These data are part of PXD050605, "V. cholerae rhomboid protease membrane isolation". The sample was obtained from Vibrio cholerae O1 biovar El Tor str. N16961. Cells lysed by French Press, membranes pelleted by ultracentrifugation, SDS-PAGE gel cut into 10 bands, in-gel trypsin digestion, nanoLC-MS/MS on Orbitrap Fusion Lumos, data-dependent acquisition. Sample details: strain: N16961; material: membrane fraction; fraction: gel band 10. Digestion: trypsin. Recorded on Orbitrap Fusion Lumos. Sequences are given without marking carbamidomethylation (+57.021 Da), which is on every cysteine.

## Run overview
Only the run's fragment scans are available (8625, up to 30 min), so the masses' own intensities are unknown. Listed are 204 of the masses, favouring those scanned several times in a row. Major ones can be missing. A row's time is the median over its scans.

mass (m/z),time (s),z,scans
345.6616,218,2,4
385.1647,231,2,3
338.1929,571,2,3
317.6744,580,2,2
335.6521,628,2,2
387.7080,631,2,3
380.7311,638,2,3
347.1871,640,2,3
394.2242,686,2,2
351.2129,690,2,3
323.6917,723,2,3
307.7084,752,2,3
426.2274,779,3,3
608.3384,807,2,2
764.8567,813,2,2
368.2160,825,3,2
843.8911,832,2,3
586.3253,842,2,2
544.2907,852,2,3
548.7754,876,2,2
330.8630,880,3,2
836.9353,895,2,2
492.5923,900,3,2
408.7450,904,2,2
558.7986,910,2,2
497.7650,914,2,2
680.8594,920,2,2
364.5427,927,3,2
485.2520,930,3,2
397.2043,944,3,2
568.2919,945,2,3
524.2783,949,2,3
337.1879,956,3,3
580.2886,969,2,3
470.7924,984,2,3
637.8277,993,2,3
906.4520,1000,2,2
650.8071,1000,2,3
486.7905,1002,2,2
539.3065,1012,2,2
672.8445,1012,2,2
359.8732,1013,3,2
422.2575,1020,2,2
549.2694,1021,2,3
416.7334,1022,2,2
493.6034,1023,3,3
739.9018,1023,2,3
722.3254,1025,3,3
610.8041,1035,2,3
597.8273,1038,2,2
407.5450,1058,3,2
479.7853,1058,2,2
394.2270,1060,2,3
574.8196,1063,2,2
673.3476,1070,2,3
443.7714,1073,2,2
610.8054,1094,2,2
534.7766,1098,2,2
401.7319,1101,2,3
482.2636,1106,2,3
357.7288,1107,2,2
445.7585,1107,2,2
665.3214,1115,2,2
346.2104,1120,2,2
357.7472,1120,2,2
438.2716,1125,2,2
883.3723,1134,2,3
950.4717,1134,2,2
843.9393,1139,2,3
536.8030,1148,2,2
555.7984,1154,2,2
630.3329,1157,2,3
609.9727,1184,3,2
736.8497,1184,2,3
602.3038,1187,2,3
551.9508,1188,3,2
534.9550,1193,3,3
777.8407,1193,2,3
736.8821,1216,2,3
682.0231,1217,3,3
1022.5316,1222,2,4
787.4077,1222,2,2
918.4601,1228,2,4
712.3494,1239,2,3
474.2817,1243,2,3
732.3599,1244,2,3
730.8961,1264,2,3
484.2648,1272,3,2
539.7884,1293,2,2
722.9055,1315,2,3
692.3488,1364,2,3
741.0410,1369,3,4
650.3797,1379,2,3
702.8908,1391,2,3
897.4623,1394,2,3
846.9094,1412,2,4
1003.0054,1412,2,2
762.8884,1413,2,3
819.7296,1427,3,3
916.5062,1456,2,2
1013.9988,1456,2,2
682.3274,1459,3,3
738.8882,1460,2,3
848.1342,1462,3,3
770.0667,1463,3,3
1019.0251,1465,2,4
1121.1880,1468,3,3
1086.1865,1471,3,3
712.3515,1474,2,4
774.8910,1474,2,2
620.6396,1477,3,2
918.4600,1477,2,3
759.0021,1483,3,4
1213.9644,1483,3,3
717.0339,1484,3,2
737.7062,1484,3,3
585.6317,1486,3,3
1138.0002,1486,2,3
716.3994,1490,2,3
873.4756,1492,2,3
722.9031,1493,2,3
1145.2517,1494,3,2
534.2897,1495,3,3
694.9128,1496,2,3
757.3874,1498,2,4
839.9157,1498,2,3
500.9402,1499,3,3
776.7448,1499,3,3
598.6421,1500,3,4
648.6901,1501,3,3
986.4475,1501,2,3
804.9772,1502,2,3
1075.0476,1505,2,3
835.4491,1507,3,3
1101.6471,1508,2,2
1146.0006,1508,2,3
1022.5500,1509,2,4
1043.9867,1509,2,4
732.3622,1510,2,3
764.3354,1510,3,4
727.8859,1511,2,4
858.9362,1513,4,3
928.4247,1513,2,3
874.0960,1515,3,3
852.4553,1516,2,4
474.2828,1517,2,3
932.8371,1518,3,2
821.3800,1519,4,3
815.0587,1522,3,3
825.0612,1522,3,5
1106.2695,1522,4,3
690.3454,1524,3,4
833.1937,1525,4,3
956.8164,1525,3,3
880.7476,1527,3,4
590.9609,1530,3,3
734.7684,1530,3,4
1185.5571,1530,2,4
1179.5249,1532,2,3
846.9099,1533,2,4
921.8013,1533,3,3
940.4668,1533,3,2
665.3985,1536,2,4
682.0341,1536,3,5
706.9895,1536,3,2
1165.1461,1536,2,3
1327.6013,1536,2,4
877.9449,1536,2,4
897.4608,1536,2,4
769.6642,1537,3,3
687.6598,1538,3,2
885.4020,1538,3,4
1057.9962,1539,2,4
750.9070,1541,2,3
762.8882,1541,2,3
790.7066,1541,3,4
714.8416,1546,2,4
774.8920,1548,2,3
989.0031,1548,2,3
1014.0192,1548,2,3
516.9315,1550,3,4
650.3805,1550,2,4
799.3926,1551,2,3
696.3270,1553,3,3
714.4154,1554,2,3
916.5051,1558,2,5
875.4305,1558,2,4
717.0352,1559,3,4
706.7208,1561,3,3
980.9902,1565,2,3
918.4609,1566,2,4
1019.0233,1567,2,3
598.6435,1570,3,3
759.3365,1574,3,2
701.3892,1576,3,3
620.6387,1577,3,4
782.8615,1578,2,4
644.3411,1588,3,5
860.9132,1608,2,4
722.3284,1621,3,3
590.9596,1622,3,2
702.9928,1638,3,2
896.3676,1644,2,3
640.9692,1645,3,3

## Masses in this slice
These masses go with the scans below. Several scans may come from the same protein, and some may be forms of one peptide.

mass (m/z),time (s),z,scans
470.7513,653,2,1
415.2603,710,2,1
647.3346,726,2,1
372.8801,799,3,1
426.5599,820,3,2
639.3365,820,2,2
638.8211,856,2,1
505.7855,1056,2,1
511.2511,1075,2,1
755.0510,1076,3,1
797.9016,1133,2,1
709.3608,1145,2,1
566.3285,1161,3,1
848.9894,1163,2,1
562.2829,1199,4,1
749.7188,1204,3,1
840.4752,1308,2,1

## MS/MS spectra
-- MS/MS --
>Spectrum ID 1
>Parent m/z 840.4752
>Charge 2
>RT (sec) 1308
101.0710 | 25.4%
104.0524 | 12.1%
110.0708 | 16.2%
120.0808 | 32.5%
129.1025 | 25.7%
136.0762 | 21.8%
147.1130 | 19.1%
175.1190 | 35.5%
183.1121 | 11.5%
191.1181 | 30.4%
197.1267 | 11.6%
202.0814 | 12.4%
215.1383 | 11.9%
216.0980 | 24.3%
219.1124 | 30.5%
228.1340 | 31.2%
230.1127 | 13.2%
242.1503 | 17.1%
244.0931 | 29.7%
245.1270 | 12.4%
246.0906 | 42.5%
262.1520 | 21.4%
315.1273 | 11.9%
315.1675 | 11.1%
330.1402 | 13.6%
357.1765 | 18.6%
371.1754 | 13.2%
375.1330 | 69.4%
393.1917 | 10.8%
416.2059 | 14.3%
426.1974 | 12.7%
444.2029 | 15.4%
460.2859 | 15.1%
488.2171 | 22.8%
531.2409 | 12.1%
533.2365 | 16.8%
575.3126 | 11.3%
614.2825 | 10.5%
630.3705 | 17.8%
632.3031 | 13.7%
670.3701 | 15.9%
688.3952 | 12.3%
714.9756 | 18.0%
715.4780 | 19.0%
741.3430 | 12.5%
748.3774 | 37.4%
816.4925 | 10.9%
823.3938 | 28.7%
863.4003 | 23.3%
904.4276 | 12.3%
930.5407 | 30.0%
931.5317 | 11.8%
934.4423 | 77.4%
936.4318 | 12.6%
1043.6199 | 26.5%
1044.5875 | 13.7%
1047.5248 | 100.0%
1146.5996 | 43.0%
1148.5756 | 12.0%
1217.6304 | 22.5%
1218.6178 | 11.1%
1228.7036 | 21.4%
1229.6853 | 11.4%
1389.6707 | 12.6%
Peaks accounted for: y1 175.12 | y2 262.15 | y4 460.29 | y5 575.31 | y6 688.40 | y7 816.49 | y8 930.54 | y9 1043.62 | y11 1228.70 | y2-NH3 245.13 | y12-NH3^2 670.37 | a2 183.11 | immonium Q 101.07
Putative peptide: [Gln->pyro-Glu]-QVIQGQLNKLDVVSR (secure, 99%)
From: Ubiquinone biosynthesis accessory factor UbiK (ubiK, Q9KVI3)
Apparently also in the isolation window: AFAGDAVIADNAAVMSR (2+), giving b2 219.11 | y3 393.19 | b6 533.24 | b7 632.30 | y7 748.38 | y8 863.40 | y9 934.44 | y10 1047.52 | y11 1146.60 | y12 1217.63 | y14 1389.67

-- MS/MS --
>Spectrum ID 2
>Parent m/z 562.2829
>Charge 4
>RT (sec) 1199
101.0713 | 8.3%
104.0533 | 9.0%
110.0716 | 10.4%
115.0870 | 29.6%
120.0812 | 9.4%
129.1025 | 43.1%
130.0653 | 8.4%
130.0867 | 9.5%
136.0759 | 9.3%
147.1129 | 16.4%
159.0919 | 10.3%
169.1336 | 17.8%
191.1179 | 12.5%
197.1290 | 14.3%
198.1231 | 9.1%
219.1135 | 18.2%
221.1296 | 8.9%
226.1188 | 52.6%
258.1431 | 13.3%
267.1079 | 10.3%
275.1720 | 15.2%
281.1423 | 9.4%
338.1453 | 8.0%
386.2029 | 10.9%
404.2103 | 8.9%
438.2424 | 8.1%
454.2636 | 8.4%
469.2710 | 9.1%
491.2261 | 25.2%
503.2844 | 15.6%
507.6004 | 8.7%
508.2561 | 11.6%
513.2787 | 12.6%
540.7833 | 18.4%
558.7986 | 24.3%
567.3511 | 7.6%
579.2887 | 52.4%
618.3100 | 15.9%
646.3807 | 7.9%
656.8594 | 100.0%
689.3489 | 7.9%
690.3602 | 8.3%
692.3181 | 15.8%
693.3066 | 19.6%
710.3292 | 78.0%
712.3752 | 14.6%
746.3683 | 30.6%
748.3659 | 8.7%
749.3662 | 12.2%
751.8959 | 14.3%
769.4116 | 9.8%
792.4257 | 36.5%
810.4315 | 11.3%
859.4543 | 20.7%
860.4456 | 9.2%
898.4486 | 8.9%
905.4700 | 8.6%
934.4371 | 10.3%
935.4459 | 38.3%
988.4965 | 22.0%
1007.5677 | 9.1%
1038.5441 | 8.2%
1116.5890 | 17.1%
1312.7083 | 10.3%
Peaks accounted for: y1 147.11 | y2 275.17 | y3 404.21 | y4 503.28 | y5 618.31 | y6 689.35 | y7 746.37 | y8 859.45 | y9 988.50 | y10 1116.59 | y10^2 558.80 | y12 1312.71 | y12^2 656.86 | y12^3 438.24 | y14^2 769.41 | y14^3 513.28 | b4 491.23 | y1-H2O 129.10 | y1-NH3 130.09 | y2-NH3 258.14 | y3-H2O 386.20 | a2 197.13 | int(HEA) 338.15 | int(PVKE) 454.26 | int(PVKEL) 567.35 | immonium Q 101.07 | immonium M 104.05 | immonium H 110.07
Putative peptide: [Gln->pyro-Glu]-QIHEAM[Oxidation]PQPVKELGADVEQK (secure, 99%)
From: Ubiquinone biosynthesis accessory factor UbiK (ubiK, Q9KVI3)

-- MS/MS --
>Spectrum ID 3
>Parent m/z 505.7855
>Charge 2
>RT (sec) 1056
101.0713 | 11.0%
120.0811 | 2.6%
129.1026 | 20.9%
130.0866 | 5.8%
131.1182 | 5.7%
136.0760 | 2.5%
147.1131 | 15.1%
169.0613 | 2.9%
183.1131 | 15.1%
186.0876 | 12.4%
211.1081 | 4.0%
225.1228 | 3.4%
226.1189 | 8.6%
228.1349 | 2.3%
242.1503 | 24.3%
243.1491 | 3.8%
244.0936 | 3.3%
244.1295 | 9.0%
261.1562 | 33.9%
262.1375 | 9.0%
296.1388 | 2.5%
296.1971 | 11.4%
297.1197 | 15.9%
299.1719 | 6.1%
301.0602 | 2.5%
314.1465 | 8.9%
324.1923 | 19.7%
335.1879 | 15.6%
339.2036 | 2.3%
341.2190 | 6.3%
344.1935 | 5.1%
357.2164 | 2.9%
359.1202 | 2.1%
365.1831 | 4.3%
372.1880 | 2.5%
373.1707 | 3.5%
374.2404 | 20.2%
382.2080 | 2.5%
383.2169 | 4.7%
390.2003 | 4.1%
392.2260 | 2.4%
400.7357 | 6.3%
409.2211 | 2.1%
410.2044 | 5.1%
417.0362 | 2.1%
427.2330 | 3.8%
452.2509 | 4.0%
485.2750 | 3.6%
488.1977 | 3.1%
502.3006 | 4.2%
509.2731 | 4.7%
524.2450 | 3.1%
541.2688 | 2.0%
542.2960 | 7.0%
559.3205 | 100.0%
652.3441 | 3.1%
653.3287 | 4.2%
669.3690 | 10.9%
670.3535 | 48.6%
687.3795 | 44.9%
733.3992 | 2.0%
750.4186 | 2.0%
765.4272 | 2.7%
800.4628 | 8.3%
Compared with scan 1, the neutral mass is about 669.38 Da lighter. Shifted by that mass: scan 1's y7 to 147.11 (y1 here), y8 to 261.16 (y2 here), y9 to 374.24 (y3 here), y11 to 559.32 (y5 here).
Peaks accounted for: y1 147.11 | y2 261.16 | y3 374.24 | y4 502.30 | y5 559.32 | y6 687.38 | y6^2 344.19 | y7 800.46 | y7^2 400.74 | b2 211.11 | b3 324.19 | b4 452.25 | b5 509.27 | b7 750.42 | y1-H2O 129.10 | y1-NH3 130.09 | y2-NH3 244.13 | y3-NH3 357.22 | y4-NH3 485.28 | y5-NH3 542.30 | y6-NH3 670.35 | y7-NH3^2 392.23 | a2 183.11 | a3 296.20 | int(QG) 186.09 | int(LN) 228.13 | int(IQ) 242.15 | int(IQG) 299.17 | int(QGQ) 314.15 | int(VIQ) 341.22 | int(IQGQ) 427.23 | immonium Q 101.07
Putative peptide: [Gln->pyro-Glu]-QVIQGQLNK (secure, 99%)
From: Ubiquinone biosynthesis accessory factor UbiK (ubiK, Q9KVI3)

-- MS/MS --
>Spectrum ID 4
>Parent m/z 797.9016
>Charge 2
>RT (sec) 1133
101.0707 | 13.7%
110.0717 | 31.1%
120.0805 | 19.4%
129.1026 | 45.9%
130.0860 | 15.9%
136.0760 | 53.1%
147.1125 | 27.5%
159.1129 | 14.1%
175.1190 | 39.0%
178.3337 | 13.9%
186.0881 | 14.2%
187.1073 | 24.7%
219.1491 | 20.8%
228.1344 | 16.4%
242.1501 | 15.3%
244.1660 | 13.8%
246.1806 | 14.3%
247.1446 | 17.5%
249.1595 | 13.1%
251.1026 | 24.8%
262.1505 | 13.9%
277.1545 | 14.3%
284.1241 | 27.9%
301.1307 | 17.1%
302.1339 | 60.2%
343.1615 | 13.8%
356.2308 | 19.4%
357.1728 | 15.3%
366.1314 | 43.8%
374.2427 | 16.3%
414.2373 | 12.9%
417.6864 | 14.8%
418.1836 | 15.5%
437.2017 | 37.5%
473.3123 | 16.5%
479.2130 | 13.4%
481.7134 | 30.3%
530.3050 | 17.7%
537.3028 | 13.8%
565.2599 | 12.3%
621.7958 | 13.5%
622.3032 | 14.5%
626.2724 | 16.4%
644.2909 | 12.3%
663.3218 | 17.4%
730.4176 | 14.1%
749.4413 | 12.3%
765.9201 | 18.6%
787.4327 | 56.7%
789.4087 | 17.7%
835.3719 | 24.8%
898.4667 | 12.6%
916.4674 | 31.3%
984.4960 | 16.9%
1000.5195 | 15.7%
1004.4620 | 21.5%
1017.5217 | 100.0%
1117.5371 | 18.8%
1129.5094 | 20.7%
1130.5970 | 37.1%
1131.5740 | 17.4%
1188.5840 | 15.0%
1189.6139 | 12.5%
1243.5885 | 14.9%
Peaks accounted for: y1 147.11 | y2 246.18 | y3 374.24 | y4 473.31 | y6 730.42 | y7 787.43 | y8 916.47 | y9 1017.52 | y10 1130.60 | b2 187.11 | b3 302.13 | y1-H2O 129.10 | y1-NH3 130.09 | y3-H2O 356.23 | y8-H2O 898.47 | b3-H2O 284.12 | a2 159.11 | int(SDY) 366.13 | int(SDYL) 479.21 | immonium Q 101.07 | immonium Y 136.08
Putative peptide: VSDYLTEGQEVQVK (secure, 99%)
From: Polyribonucleotide nucleotidyltransferase (pnp, Q9KU76)

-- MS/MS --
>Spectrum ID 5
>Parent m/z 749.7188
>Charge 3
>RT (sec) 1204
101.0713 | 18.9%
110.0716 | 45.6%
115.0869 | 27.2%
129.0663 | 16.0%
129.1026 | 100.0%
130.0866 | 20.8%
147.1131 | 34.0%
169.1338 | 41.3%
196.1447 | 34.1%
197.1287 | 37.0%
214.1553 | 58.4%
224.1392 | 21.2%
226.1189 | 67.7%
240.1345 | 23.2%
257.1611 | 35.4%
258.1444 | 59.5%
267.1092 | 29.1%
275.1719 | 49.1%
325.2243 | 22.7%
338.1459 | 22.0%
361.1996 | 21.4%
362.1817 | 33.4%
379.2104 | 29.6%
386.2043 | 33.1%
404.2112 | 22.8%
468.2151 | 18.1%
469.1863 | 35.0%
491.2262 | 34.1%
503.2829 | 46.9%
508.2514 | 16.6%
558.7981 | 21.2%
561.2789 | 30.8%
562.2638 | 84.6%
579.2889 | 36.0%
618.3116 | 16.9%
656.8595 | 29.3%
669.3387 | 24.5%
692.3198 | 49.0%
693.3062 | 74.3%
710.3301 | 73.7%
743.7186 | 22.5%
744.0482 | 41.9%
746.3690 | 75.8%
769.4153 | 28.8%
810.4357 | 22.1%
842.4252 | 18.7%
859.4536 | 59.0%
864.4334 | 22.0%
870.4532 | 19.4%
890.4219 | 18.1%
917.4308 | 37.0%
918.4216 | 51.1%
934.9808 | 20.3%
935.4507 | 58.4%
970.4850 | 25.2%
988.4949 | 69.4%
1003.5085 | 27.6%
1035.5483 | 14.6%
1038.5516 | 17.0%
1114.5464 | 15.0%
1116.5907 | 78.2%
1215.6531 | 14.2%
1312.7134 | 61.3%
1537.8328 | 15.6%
Against scan 2, this peptide measures about 1.03 Da heavier. The peaks in common include scan 2's y7, y8, y9, y10, y10^2, y12, y12^2 and y14^2.
Peaks accounted for: y1 147.11 | y2 275.17 | y3 404.21 | y4 503.28 | y5 618.31 | y7 746.37 | y8 859.45 | y9 988.49 | y10 1116.59 | y10^2 558.80 | y11 1215.65 | y12 1312.71 | y12^2 656.86 | y14 1537.83 | y14^2 769.42 | y16^2 870.45 | y17^2 934.98 | y18^2 1003.51 | y18^3 669.34 | b3 379.21 | b4 508.25 | b5 579.29 | b6 710.33 | y1-H2O 129.10 | y1-NH3 130.09 | y2-H2O 257.16 | y2-NH3 258.14 | y3-H2O 386.20 | y8-NH3 842.43 | y9-H2O 970.49 | b2-H2O 224.14 | b3-H2O 361.20 | b3-NH3 362.18 | b4-NH3 491.23 | b5-H2O 561.28 | b5-NH3 562.26 | b6-H2O 692.32 | b6-NH3 693.31 | b8-H2O 917.43 | b8-NH3 918.42 | b10-NH3 1114.55 | b16-NH3^2 864.43 | a1 101.07 | a2 214.16 | parent-H2O^3 743.72 | parent-NH3^3 744.05 | int(GA) 129.07 | int(PV-CO) 169.13 | int(PV) 197.13 | int(PQ) 226.12 | int(HE) 267.11 | int(PVK) 325.22 | int(HEA) 338.15 | int(HEAM) 469.19 | immonium H 110.07
Putative peptide: QIHEAMPQPVKELGADVEQK (secure, 99%)
From: Ubiquinone biosynthesis accessory factor UbiK (ubiK, Q9KVI3)

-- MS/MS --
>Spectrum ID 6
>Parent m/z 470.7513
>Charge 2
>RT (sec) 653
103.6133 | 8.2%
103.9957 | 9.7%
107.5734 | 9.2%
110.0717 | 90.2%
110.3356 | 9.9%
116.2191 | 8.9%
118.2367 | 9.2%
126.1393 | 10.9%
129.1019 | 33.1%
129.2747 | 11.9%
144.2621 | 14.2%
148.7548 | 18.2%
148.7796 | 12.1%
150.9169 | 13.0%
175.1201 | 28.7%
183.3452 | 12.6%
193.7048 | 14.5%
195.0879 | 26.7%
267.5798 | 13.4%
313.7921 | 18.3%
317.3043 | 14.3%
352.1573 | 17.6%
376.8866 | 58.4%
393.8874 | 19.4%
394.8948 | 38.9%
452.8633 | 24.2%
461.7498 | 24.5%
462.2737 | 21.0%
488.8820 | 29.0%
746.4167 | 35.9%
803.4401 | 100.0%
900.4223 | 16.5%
Peaks accounted for: y1 175.12 | y7 746.42 | y8 803.44 | b2 195.09 | parent-H2O^2 461.75 | immonium H 110.07
Putative peptide: HGSTQALAR (probable, 90%)
From: Trp repressor-binding protein (VC_2166, Q9KQ38)

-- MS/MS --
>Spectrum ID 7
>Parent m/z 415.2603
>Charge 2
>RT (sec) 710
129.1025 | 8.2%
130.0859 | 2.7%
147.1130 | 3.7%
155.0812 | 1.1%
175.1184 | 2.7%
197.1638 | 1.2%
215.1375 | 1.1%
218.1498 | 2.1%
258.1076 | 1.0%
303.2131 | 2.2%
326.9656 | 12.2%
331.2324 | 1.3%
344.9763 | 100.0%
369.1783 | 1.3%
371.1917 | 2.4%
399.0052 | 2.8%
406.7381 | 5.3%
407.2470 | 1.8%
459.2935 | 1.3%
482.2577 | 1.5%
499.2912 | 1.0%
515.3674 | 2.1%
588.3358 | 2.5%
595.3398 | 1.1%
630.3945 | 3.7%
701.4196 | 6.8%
Peaks accounted for: y1 147.11 | y2 218.15 | y3 331.23 | y4 459.29 | y5 588.34 | y6 701.42 | b4 499.29 | y1-H2O 129.10 | y1-NH3 130.09 | b4-NH3 482.26 | b5-NH3 595.34
Putative peptide: KLEQIAK (probable, 90%)
From: Ubiquinone biosynthesis accessory factor UbiK (ubiK, Q9KVI3)

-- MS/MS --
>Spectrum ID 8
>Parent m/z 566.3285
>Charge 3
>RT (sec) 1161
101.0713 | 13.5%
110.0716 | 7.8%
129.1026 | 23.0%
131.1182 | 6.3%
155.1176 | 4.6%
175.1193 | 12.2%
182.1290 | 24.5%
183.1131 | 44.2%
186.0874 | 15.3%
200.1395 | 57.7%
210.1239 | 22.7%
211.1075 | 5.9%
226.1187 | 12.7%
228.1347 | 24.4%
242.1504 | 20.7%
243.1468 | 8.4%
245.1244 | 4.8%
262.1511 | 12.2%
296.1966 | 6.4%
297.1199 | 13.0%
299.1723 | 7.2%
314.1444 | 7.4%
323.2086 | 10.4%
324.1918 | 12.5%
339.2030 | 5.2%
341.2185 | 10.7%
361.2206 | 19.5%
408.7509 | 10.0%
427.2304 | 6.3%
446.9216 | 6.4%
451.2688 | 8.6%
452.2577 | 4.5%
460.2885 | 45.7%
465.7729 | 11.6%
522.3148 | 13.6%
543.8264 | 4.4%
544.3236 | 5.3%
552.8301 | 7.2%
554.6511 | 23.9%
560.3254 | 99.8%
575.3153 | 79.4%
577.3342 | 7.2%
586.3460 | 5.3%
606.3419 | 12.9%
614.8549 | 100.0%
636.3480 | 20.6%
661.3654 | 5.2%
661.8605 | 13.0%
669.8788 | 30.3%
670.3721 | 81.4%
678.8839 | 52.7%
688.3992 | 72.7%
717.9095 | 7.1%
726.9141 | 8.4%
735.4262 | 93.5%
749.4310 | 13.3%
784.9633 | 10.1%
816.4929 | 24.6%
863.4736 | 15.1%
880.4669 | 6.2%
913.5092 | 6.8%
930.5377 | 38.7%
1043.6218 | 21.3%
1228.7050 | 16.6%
Compared with scan 1, this peptide measures about 17.03 Da heavier. The peaks in common include that scan's y2, y4, y5, y6, y7, y8, y9 and y11.
Peaks accounted for: y1 175.12 | y2 262.15 | y3 361.22 | y4 460.29 | y5 575.32 | y6 688.40 | y7 816.49 | y7^2 408.75 | y8 930.54 | y8^2 465.77 | y9 1043.62 | y9^2 522.31 | y10^2 586.35 | y11 1228.71 | y11^2 614.85 | y12^2 678.88 | y13^2 735.43 | y14^2 784.96 | b2 228.13 | b3 341.22 | y2-NH3 245.12 | y8-NH3 913.51 | y10-H2O^2 577.33 | y11-NH3^2 606.34 | y12-H2O^2 669.88 | y12-NH3^2 670.37 | y13-NH3^2 726.91 | b2-H2O 210.12 | b2-NH3 211.11 | b3-H2O 323.21 | b3-NH3 324.19 | b4-H2O 451.27 | b6-H2O 636.35 | b7-H2O 749.43 | b8-H2O 863.47 | b10-H2O^2 552.83 | a1 101.07 | a2 200.14 | parent-H2O^3 560.33 | int(QG) 186.09 | int(IQ) 242.15 | int(NK) 243.15 | int(IQG) 299.17 | int(QGQ) 314.14 | int(IQGQ) 427.23
Putative peptide: QVIQGQLNKLDVVSR (secure, 99%)
From: Ubiquinone biosynthesis accessory factor UbiK (ubiK, Q9KVI3)

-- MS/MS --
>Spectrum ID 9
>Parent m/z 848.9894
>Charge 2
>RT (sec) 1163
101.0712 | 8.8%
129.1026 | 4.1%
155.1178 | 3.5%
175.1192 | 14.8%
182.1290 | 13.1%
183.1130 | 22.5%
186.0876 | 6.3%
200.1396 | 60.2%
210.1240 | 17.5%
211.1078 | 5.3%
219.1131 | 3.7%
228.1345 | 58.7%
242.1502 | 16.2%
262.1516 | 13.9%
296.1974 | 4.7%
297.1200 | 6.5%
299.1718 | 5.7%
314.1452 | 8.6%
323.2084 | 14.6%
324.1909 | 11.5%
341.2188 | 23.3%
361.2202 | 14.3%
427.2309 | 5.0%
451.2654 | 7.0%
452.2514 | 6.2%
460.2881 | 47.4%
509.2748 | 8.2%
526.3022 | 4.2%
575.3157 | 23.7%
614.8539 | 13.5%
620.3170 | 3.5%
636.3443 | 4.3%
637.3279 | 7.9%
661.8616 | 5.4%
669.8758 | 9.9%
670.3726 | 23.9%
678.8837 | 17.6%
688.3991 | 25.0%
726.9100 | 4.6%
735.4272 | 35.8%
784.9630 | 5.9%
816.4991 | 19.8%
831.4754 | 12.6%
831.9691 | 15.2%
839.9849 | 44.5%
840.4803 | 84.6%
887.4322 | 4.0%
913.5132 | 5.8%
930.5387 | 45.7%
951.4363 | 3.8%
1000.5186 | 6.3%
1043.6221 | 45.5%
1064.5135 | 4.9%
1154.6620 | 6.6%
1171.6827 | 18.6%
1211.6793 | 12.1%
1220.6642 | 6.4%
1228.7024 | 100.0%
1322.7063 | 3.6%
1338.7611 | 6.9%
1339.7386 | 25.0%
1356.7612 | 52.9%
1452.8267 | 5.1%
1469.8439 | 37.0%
Same neutral mass as scan 8, at another charge and at about the same time. The peaks in common include that scan's y7, y8, y9, y11, y11^2, y12^2, y13^2 and y14^2.
Peaks accounted for: y1 175.12 | y2 262.15 | y3 361.22 | y4 460.29 | y5 575.32 | y6 688.40 | y7 816.50 | y8 930.54 | y9 1043.62 | y10 1171.68 | y11 1228.70 | y11^2 614.85 | y12 1356.76 | y12^2 678.88 | y13 1469.84 | y13^2 735.43 | y14^2 784.96 | b2 228.13 | b3 341.22 | b5 526.30 | y8-NH3 913.51 | y10-NH3 1154.66 | y11-NH3 1211.68 | y12-H2O 1338.76 | y12-NH3 1339.74 | y12-H2O^2 669.88 | y12-NH3^2 670.37 | y13-NH3 1452.83 | y13-NH3^2 726.91 | b2-H2O 210.12 | b2-NH3 211.11 | b3-H2O 323.21 | b3-NH3 324.19 | b4-H2O 451.27 | b4-NH3 452.25 | b5-NH3 509.27 | b6-H2O 636.34 | b6-NH3 637.33 | b11-NH3 1220.66 | a1 101.07 | a2 200.14 | parent-H2O^2 839.98 | parent-NH3^2 840.48 | int(QG) 186.09 | int(IQ) 242.15 | int(IQG) 299.17 | int(QGQ) 314.15 | int(IQGQ) 427.23
Putative peptide: QVIQGQLNKLDVVSR (secure, 99%)
From: Ubiquinone biosynthesis accessory factor UbiK (ubiK, Q9KVI3)

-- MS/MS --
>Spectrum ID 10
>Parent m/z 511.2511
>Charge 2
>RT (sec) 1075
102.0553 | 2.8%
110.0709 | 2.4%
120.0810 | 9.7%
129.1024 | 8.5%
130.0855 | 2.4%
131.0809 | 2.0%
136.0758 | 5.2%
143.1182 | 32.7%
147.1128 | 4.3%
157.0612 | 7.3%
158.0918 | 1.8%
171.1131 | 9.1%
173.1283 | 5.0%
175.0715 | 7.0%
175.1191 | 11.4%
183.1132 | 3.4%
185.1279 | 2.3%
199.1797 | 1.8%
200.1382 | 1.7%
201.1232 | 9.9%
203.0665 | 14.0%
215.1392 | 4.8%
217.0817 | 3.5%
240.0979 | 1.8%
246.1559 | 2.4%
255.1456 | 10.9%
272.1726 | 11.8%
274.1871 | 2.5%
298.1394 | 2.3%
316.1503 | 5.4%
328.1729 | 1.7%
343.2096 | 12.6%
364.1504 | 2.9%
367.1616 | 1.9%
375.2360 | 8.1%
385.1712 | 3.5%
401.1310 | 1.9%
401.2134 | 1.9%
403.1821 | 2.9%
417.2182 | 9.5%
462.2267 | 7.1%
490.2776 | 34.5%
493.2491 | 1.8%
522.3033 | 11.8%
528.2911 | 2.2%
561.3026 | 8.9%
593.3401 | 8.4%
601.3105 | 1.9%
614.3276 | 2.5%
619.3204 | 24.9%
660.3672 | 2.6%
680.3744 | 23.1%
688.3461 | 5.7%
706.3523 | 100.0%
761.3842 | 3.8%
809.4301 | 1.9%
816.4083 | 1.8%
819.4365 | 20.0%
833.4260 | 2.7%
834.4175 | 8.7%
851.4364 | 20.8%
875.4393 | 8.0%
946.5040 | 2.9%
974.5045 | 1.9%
Peaks accounted for: y1 175.12 | y2 272.17 | y3 343.21 | y4 490.28 | y5 619.32 | y6 706.35 | y7 819.44 | b2 203.07 | b3 316.15 | b4 403.18 | y1-NH3 158.09 | y2-NH3 255.15 | y5-H2O 601.31 | y6-H2O 688.35 | y7-H2O^2 401.21 | b3-H2O 298.14 | b4-H2O 385.17 | a2 175.07 | int(IS-CO) 173.13 | int(IS-H2O) 183.11 | int(IS) 201.12 | int(SE) 217.08 | int(SEF) 364.15 | immonium E 102.06 | immonium F 120.08
Putative peptide: SDISEFAPR (secure, 99%)
From: Polyribonucleotide nucleotidyltransferase (pnp, Q9KU76)

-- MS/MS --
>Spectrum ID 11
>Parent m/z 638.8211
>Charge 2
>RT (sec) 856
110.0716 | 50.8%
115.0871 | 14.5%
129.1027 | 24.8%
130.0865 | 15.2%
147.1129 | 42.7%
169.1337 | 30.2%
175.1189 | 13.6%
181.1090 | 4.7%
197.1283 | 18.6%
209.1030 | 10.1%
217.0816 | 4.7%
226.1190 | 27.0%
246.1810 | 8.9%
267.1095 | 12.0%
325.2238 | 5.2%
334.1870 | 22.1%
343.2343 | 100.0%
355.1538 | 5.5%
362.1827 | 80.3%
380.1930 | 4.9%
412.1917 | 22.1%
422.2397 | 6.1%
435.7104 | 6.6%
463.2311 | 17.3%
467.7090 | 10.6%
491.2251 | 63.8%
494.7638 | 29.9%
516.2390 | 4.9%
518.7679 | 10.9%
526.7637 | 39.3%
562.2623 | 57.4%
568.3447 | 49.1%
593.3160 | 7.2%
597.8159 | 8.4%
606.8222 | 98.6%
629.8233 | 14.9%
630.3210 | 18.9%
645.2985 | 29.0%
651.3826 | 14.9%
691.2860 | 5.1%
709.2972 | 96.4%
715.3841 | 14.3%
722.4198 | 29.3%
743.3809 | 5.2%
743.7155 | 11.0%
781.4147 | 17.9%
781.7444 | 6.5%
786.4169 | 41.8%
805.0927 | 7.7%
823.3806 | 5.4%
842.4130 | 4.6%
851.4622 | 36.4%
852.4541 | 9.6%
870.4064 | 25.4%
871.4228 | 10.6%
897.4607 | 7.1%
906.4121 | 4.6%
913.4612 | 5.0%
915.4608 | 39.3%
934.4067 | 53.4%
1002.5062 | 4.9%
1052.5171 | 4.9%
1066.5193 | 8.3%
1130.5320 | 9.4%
Against scan 2, this peptide measures about 969.47 Da lighter. The peaks in common include scan 2's b4 and y1. Moved by the same mass: that scan's y12 to 343.23 (y3 here).
Peaks accounted for: y1 147.11 | y2 246.18 | y3 343.23 | y5 568.34 | y6 715.38 | y7 786.42 | y8 915.46 | y9 1052.52 | y9^2 526.76 | b3 362.18 | b4 491.23 | b5 562.26 | b6 709.30 | b6^2 355.15 | b8 934.41 | b8^2 467.71 | b9^2 516.24 | b10 1130.53 | y1-H2O 129.10 | y1-NH3 130.09 | y3-H2O 325.22 | y6-CH4SO 651.38 | y7-CH4SO 722.42 | y8-CH4SO 851.46 | y9-CH4SO^2 494.76 | b6-CH4SO 645.30 | b6-H2O 691.29 | b8-CH4SO 870.41 | a2 197.13 | a3 334.19 | a4 463.23 | a8 906.41 | parent-CH4SO^2 606.82 | int(PQ) 226.12 | int(HE) 267.11 | int(IHE) 380.19 | int(PQPV) 422.24 | immonium H 110.07
Putative peptide: [Gln->pyro-Glu]-QIHEAM[Oxidation]PQPVK (secure, 99%)
From: Ubiquinone biosynthesis accessory factor UbiK (ubiK, Q9KVI3)

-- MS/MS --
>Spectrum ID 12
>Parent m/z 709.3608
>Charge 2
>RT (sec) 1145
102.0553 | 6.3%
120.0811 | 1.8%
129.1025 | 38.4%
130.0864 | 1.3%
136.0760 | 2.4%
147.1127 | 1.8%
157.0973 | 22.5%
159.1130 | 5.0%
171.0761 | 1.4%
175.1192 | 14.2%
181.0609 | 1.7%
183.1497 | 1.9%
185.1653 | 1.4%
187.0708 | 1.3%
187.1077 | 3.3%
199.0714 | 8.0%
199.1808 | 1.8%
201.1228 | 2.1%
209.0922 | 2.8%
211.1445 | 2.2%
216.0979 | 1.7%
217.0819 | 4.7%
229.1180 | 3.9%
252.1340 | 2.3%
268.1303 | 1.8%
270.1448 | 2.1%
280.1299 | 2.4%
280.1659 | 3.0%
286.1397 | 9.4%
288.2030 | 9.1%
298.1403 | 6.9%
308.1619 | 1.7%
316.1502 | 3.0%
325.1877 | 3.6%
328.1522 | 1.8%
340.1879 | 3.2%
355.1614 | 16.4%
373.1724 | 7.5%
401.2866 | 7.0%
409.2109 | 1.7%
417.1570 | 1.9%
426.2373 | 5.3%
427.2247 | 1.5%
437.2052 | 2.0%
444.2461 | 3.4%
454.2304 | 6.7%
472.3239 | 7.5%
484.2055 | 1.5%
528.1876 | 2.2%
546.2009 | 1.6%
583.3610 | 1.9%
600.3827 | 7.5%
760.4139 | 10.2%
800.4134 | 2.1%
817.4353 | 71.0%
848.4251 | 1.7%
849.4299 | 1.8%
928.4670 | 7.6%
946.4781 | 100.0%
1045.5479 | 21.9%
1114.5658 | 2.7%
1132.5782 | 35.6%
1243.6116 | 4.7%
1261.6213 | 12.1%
Peaks accounted for: y1 175.12 | y2 288.20 | y3 401.29 | y4 472.32 | y5 600.38 | y6 760.41 | y7 817.44 | y8 946.48 | y9 1045.55 | y10 1132.58 | y11 1261.62 | b2 157.10 | b3 286.14 | b4 373.17 | y5-NH3 583.36 | y7-NH3 800.41 | y8-H2O 928.47 | y10-H2O 1114.57 | b3-H2O 268.13 | b4-H2O 355.16 | b5-H2O 454.23 | a2 129.10 | int(SV-CO) 159.11 | int(EG) 187.07 | int(SV) 187.11 | int(ES-H2O) 199.07 | int(VE-CO) 201.12 | int(ES) 217.08 | int(VE) 229.12 | int(VES-H2O) 298.14 | int(VES) 316.15 | int(GCQA) 417.16 | immonium E 102.06
Putative peptide: GVESVEGCQALLR (secure, 99%)
From: Trp repressor-binding protein (VC_2166, Q9KQ38)

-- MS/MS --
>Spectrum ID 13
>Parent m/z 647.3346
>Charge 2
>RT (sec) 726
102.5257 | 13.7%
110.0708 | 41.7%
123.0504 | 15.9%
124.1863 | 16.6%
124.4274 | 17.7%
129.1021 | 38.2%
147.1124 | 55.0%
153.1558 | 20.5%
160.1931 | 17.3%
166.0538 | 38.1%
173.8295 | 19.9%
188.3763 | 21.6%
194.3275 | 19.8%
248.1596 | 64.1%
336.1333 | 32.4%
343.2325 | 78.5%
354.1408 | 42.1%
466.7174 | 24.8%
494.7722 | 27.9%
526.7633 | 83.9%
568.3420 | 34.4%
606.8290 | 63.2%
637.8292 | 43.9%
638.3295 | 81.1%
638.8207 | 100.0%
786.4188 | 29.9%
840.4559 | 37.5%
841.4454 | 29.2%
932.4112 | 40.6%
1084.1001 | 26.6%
Relative to scan 11, the neutral mass is about 17.03 Da heavier. The peaks in common include that scan's y1, y3, y5, y7 and y9^2.
Peaks accounted for: y1 147.11 | y3 343.23 | y5 568.34 | y7 786.42 | y9^2 526.76 | y1-H2O 129.10 | parent-H2O^2 638.33 | parent-NH3^2 638.82 | immonium H 110.07
Putative peptide: QIHEAM[Oxidation]PQPVK (secure, 99%)
From: Ubiquinone biosynthesis accessory factor UbiK (ubiK, Q9KVI3)

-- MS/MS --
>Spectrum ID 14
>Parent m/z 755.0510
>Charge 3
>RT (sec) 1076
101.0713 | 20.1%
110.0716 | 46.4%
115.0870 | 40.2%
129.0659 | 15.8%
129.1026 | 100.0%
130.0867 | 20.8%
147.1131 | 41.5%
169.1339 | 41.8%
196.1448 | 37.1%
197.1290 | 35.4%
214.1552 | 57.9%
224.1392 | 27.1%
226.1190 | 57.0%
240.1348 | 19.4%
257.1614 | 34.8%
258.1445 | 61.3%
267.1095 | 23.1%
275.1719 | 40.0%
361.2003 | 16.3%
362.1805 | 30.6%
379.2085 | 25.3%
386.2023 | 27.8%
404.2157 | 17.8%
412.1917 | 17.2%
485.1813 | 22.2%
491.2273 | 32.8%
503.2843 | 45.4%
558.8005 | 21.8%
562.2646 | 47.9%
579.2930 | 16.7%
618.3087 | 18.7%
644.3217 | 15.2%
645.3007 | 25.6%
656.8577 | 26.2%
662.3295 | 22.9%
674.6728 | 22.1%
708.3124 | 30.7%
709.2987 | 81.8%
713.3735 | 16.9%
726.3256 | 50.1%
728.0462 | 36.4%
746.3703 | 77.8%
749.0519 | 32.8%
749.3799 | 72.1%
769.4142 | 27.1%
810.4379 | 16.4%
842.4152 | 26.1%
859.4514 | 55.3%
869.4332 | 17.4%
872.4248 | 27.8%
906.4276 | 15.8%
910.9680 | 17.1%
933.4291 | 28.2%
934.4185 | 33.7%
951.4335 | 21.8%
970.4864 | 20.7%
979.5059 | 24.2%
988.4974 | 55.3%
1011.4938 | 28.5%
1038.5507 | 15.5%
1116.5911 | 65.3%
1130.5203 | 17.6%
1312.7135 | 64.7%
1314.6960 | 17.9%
Compared with scan 5, this peptide measures about 16.00 Da heavier. Recurring here: scan 5's y7, y8, y9, y10, y10^2, y12, y12^2 and y14^2. Moved by the same mass, divided by the ion's charge: that scan's b6 to 726.33, y18^2 to 1011.49, y18^3 to 674.67.
Peaks accounted for: y1 147.11 | y2 275.17 | y3 404.22 | y4 503.28 | y5 618.31 | y7 746.37 | y8 859.45 | y9 988.50 | y10 1116.59 | y10^2 558.80 | y12 1312.71 | y12^2 656.86 | y14^2 769.41 | y18^2 1011.49 | y18^3 674.67 | b3 379.21 | b5 579.29 | b6 726.33 | b7^2 412.19 | b8 951.43 | y1-H2O 129.10 | y1-NH3 130.09 | y2-H2O 257.16 | y2-NH3 258.14 | y3-H2O 386.20 | y8-NH3 842.42 | y9-H2O 970.49 | y18-CH4SO^2 979.51 | b2-H2O 224.14 | b3-H2O 361.20 | b3-NH3 362.18 | b4-NH3 491.23 | b5-NH3 562.26 | b6-CH4SO 662.33 | b6-H2O 708.31 | b6-NH3 709.30 | b8-H2O 933.43 | b8-NH3 934.42 | b10-NH3 1130.52 | b16-NH3^2 872.42 | a1 101.07 | a2 214.16 | parent-H2O^3 749.05 | parent-NH3^3 749.38 | int(GA) 129.07 | int(PV-CO) 169.13 | int(PV) 197.13 | int(PQ) 226.12 | int(HE) 267.11 | int(HEAM[Oxidation]) 485.18 | immonium H 110.07
Putative peptide: QIHEAM[Oxidation]PQPVKELGADVEQK (secure, 99%)
From: Ubiquinone biosynthesis accessory factor UbiK (ubiK, Q9KVI3)

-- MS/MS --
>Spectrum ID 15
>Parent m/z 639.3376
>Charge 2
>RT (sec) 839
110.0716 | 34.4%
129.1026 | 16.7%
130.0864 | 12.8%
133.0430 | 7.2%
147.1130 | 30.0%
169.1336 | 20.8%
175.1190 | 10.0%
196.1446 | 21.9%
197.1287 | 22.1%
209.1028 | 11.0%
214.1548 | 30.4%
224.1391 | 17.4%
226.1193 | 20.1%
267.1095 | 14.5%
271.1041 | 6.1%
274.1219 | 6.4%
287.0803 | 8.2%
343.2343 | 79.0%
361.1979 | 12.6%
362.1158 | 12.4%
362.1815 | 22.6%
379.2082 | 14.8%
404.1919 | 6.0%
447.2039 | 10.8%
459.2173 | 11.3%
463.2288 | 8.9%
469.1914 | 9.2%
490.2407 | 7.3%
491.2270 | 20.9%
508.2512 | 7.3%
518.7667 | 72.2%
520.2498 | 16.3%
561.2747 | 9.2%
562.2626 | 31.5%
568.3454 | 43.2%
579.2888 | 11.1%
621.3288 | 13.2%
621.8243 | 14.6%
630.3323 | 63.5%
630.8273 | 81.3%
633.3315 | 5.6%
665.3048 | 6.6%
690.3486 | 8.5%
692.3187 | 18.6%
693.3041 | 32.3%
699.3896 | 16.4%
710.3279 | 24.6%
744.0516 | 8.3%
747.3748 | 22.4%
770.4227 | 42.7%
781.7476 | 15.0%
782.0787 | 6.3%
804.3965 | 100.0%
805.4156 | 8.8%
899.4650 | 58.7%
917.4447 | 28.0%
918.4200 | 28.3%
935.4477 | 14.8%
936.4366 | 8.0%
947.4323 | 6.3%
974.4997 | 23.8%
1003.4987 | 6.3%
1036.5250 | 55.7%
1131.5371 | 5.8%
Relative to scan 13, the neutral mass is about 15.99 Da lighter. The peaks in common include scan 13's y1, y3 and y5. Moved by the same mass, divided by the ion's charge: scan 13's y7 to 770.42, y9^2 to 518.77.
Peaks accounted for: y1 147.11 | y3 343.23 | y5 568.35 | y6 699.39 | y7 770.42 | y8 899.47 | y9 1036.53 | y9^2 518.77 | b3 379.21 | b4 508.25 | b5 579.29 | b6 710.33 | b7^2 404.19 | b8 935.45 | y1-H2O 129.10 | y1-NH3 130.09 | b2-H2O 224.14 | b3-H2O 361.20 | b3-NH3 362.18 | b4-H2O 490.24 | b4-NH3 491.23 | b5-H2O 561.27 | b5-NH3 562.26 | b6-H2O 692.32 | b6-NH3 693.30 | b8-NH3 918.42 | b8-H2O^2 459.22 | a2 214.15 | parent-H2O^2 630.33 | parent-NH3^2 630.83 | int(PV-CO) 169.13 | int(PV) 197.13 | int(PQ) 226.12 | int(HE) 267.11 | immonium H 110.07
Putative peptide: QIHEAMPQPVK (secure, 99%)
From: Ubiquinone biosynthesis accessory factor UbiK (ubiK, Q9KVI3)
Apparently also in the isolation window: GSCGIGGGIGGGSSR (2+), giving y1 175.12 | b4 362.12 | y5 463.23 | y6 520.25 | y7 633.33 | y8 690.35 | y9 747.37 | y10 804.40 | y12 974.50

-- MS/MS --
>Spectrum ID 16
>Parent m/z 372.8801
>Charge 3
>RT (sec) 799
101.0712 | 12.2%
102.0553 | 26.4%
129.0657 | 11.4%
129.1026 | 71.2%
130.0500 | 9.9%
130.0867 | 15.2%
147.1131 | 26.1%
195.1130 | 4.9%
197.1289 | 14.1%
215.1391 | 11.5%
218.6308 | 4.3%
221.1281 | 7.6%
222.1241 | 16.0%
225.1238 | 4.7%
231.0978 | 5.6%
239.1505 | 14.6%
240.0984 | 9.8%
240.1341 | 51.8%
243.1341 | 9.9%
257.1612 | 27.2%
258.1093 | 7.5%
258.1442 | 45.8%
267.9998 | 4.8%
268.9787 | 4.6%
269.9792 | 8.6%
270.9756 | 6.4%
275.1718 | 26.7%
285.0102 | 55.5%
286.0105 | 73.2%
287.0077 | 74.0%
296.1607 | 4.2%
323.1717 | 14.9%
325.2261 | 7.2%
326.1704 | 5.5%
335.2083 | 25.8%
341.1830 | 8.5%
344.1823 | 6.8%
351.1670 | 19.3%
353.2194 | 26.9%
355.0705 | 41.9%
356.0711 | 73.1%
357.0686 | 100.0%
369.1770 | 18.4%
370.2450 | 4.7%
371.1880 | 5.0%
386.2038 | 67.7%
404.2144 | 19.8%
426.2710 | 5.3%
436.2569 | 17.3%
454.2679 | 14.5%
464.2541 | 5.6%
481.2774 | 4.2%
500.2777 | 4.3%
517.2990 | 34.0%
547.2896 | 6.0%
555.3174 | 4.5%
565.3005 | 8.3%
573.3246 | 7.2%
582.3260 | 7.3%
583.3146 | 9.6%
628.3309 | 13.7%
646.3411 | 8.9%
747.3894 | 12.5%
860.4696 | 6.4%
Peaks accounted for: y1 147.11 | y2 275.17 | y3 404.21 | y4 517.30 | y5 646.34 | y6 747.39 | y7 860.47 | b2 257.16 | b3 370.25 | y1-H2O 129.10 | y1-NH3 130.09 | y2-NH3 258.14 | y3-H2O 386.20 | y5-H2O 628.33 | b2-H2O 239.15 | b2-NH3 240.13 | b3-NH3 353.22 | b4-NH3 454.27 | b5-H2O 582.33 | b5-NH3 583.31 | a1 101.07 | int(LTE-H2O) 326.17 | int(LTE) 344.18 | immonium E 102.06
Putative peptide: QKLTELEQK (secure, 99%)
From: Ubiquinone biosynthesis accessory factor UbiK (ubiK, Q9KVI3)

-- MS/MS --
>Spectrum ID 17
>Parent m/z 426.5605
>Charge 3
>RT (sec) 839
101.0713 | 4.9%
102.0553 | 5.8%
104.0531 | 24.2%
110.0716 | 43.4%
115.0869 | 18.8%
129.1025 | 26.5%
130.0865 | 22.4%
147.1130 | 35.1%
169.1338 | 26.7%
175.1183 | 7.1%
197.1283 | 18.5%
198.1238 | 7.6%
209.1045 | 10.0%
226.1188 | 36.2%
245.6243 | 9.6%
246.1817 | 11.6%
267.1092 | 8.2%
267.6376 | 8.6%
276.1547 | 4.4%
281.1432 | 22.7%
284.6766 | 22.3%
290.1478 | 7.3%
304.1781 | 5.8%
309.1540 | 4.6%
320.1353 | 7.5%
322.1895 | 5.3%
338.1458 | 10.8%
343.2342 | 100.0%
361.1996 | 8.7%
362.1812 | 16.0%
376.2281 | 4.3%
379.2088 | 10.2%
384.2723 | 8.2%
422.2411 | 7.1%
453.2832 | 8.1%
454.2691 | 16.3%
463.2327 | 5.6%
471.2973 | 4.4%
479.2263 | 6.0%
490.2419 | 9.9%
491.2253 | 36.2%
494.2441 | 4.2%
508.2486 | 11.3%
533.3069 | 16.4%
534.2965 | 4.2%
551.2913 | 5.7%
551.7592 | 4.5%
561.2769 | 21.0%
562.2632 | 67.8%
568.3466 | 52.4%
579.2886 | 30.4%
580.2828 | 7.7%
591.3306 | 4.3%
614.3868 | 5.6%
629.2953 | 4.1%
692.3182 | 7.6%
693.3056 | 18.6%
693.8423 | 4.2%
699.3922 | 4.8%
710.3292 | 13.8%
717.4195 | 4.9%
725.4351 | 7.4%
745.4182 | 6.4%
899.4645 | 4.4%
The same neutral mass as scan 15, at another charge and at about the same time. Shared peaks include that scan's b4, b5, b6, y1, y3, y5, y6 and y8.
Peaks accounted for: y1 147.11 | y2 246.18 | y3 343.23 | y4 471.30 | y5 568.35 | y5^2 284.68 | y6 699.39 | y8 899.46 | b3 379.21 | b4 508.25 | b5 579.29 | b5^2 290.15 | b6 710.33 | y1-H2O 129.10 | y1-NH3 130.09 | y4-H2O 453.28 | y4-NH3 454.27 | b3-H2O 361.20 | b3-NH3 362.18 | b4-H2O 490.24 | b4-NH3 491.23 | b4-H2O^2 245.62 | b5-H2O 561.28 | b5-NH3 562.26 | b5-H2O^2 281.14 | b6-H2O 692.32 | b6-NH3 693.31 | a1 101.07 | a5 551.29 | int(PV-CO) 169.13 | int(PV) 197.13 | int(PQ-CO) 198.12 | int(PQ) 226.12 | int(HE) 267.11 | int(HEA-H2O) 320.14 | int(HEA) 338.15 | int(PQPV) 422.24 | immonium E 102.06 | immonium M 104.05 | immonium H 110.07
Putative peptide: QIHEAMPQPVK (secure, 99%)
From: Ubiquinone biosynthesis accessory factor UbiK (ubiK, Q9KVI3)

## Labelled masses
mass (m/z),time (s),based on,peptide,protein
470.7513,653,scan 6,HGSTQALAR,Trp repressor-binding protein (Q9KQ38)
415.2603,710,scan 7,KLEQIAK,ubiK
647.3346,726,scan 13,QIHEAM[Oxidation]PQPVK,ubiK
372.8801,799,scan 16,QKLTELEQK,ubiK
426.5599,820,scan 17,QIHEAMPQPVK,ubiK
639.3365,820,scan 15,QIHEAMPQPVK,ubiK
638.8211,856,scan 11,[Gln->pyro-Glu]-QIHEAM[Oxidation]PQPVK,ubiK
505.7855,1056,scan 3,[Gln->pyro-Glu]-QVIQGQLNK,ubiK
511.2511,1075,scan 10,SDISEFAPR,pnp
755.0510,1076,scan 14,QIHEAM[Oxidation]PQPVKELGADVEQK,ubiK
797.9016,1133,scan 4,VSDYLTEGQEVQVK,pnp
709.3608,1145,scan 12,GVESVEGCQALLR,Trp repressor-binding protein (Q9KQ38)
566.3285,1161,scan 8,QVIQGQLNKLDVVSR,ubiK
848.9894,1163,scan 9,QVIQGQLNKLDVVSR,ubiK
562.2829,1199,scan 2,[Gln->pyro-Glu]-QIHEAM[Oxidation]PQPVKELGADVEQK,ubiK
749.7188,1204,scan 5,QIHEAMPQPVKELGADVEQK,ubiK
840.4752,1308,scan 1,[Gln->pyro-Glu]-QVIQGQLNKLDVVSR,ubiK

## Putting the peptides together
- Scans 1, 2, 3, 5, 7, 8, 9, 11, 13, 14, 15, 16 and 17: 6 peptides of Ubiquinone biosynthesis accessory factor UbiK (ubiK, Q9KVI3). These scans cover residues 6-32, 35-49 and 64-72 of its 83 residues.
- Scans 4 and 10: 2 peptides of Polyribonucleotide nucleotidyltransferase (pnp, Q9KU76). These scans cover residues 547-555 and 663-676 of its 709 residues.
- Scans 6 and 12: 2 peptides of Trp repressor-binding protein (VC_2166, Q9KQ38). These scans cover residues 12-20 and 25-37 of its 186 residues.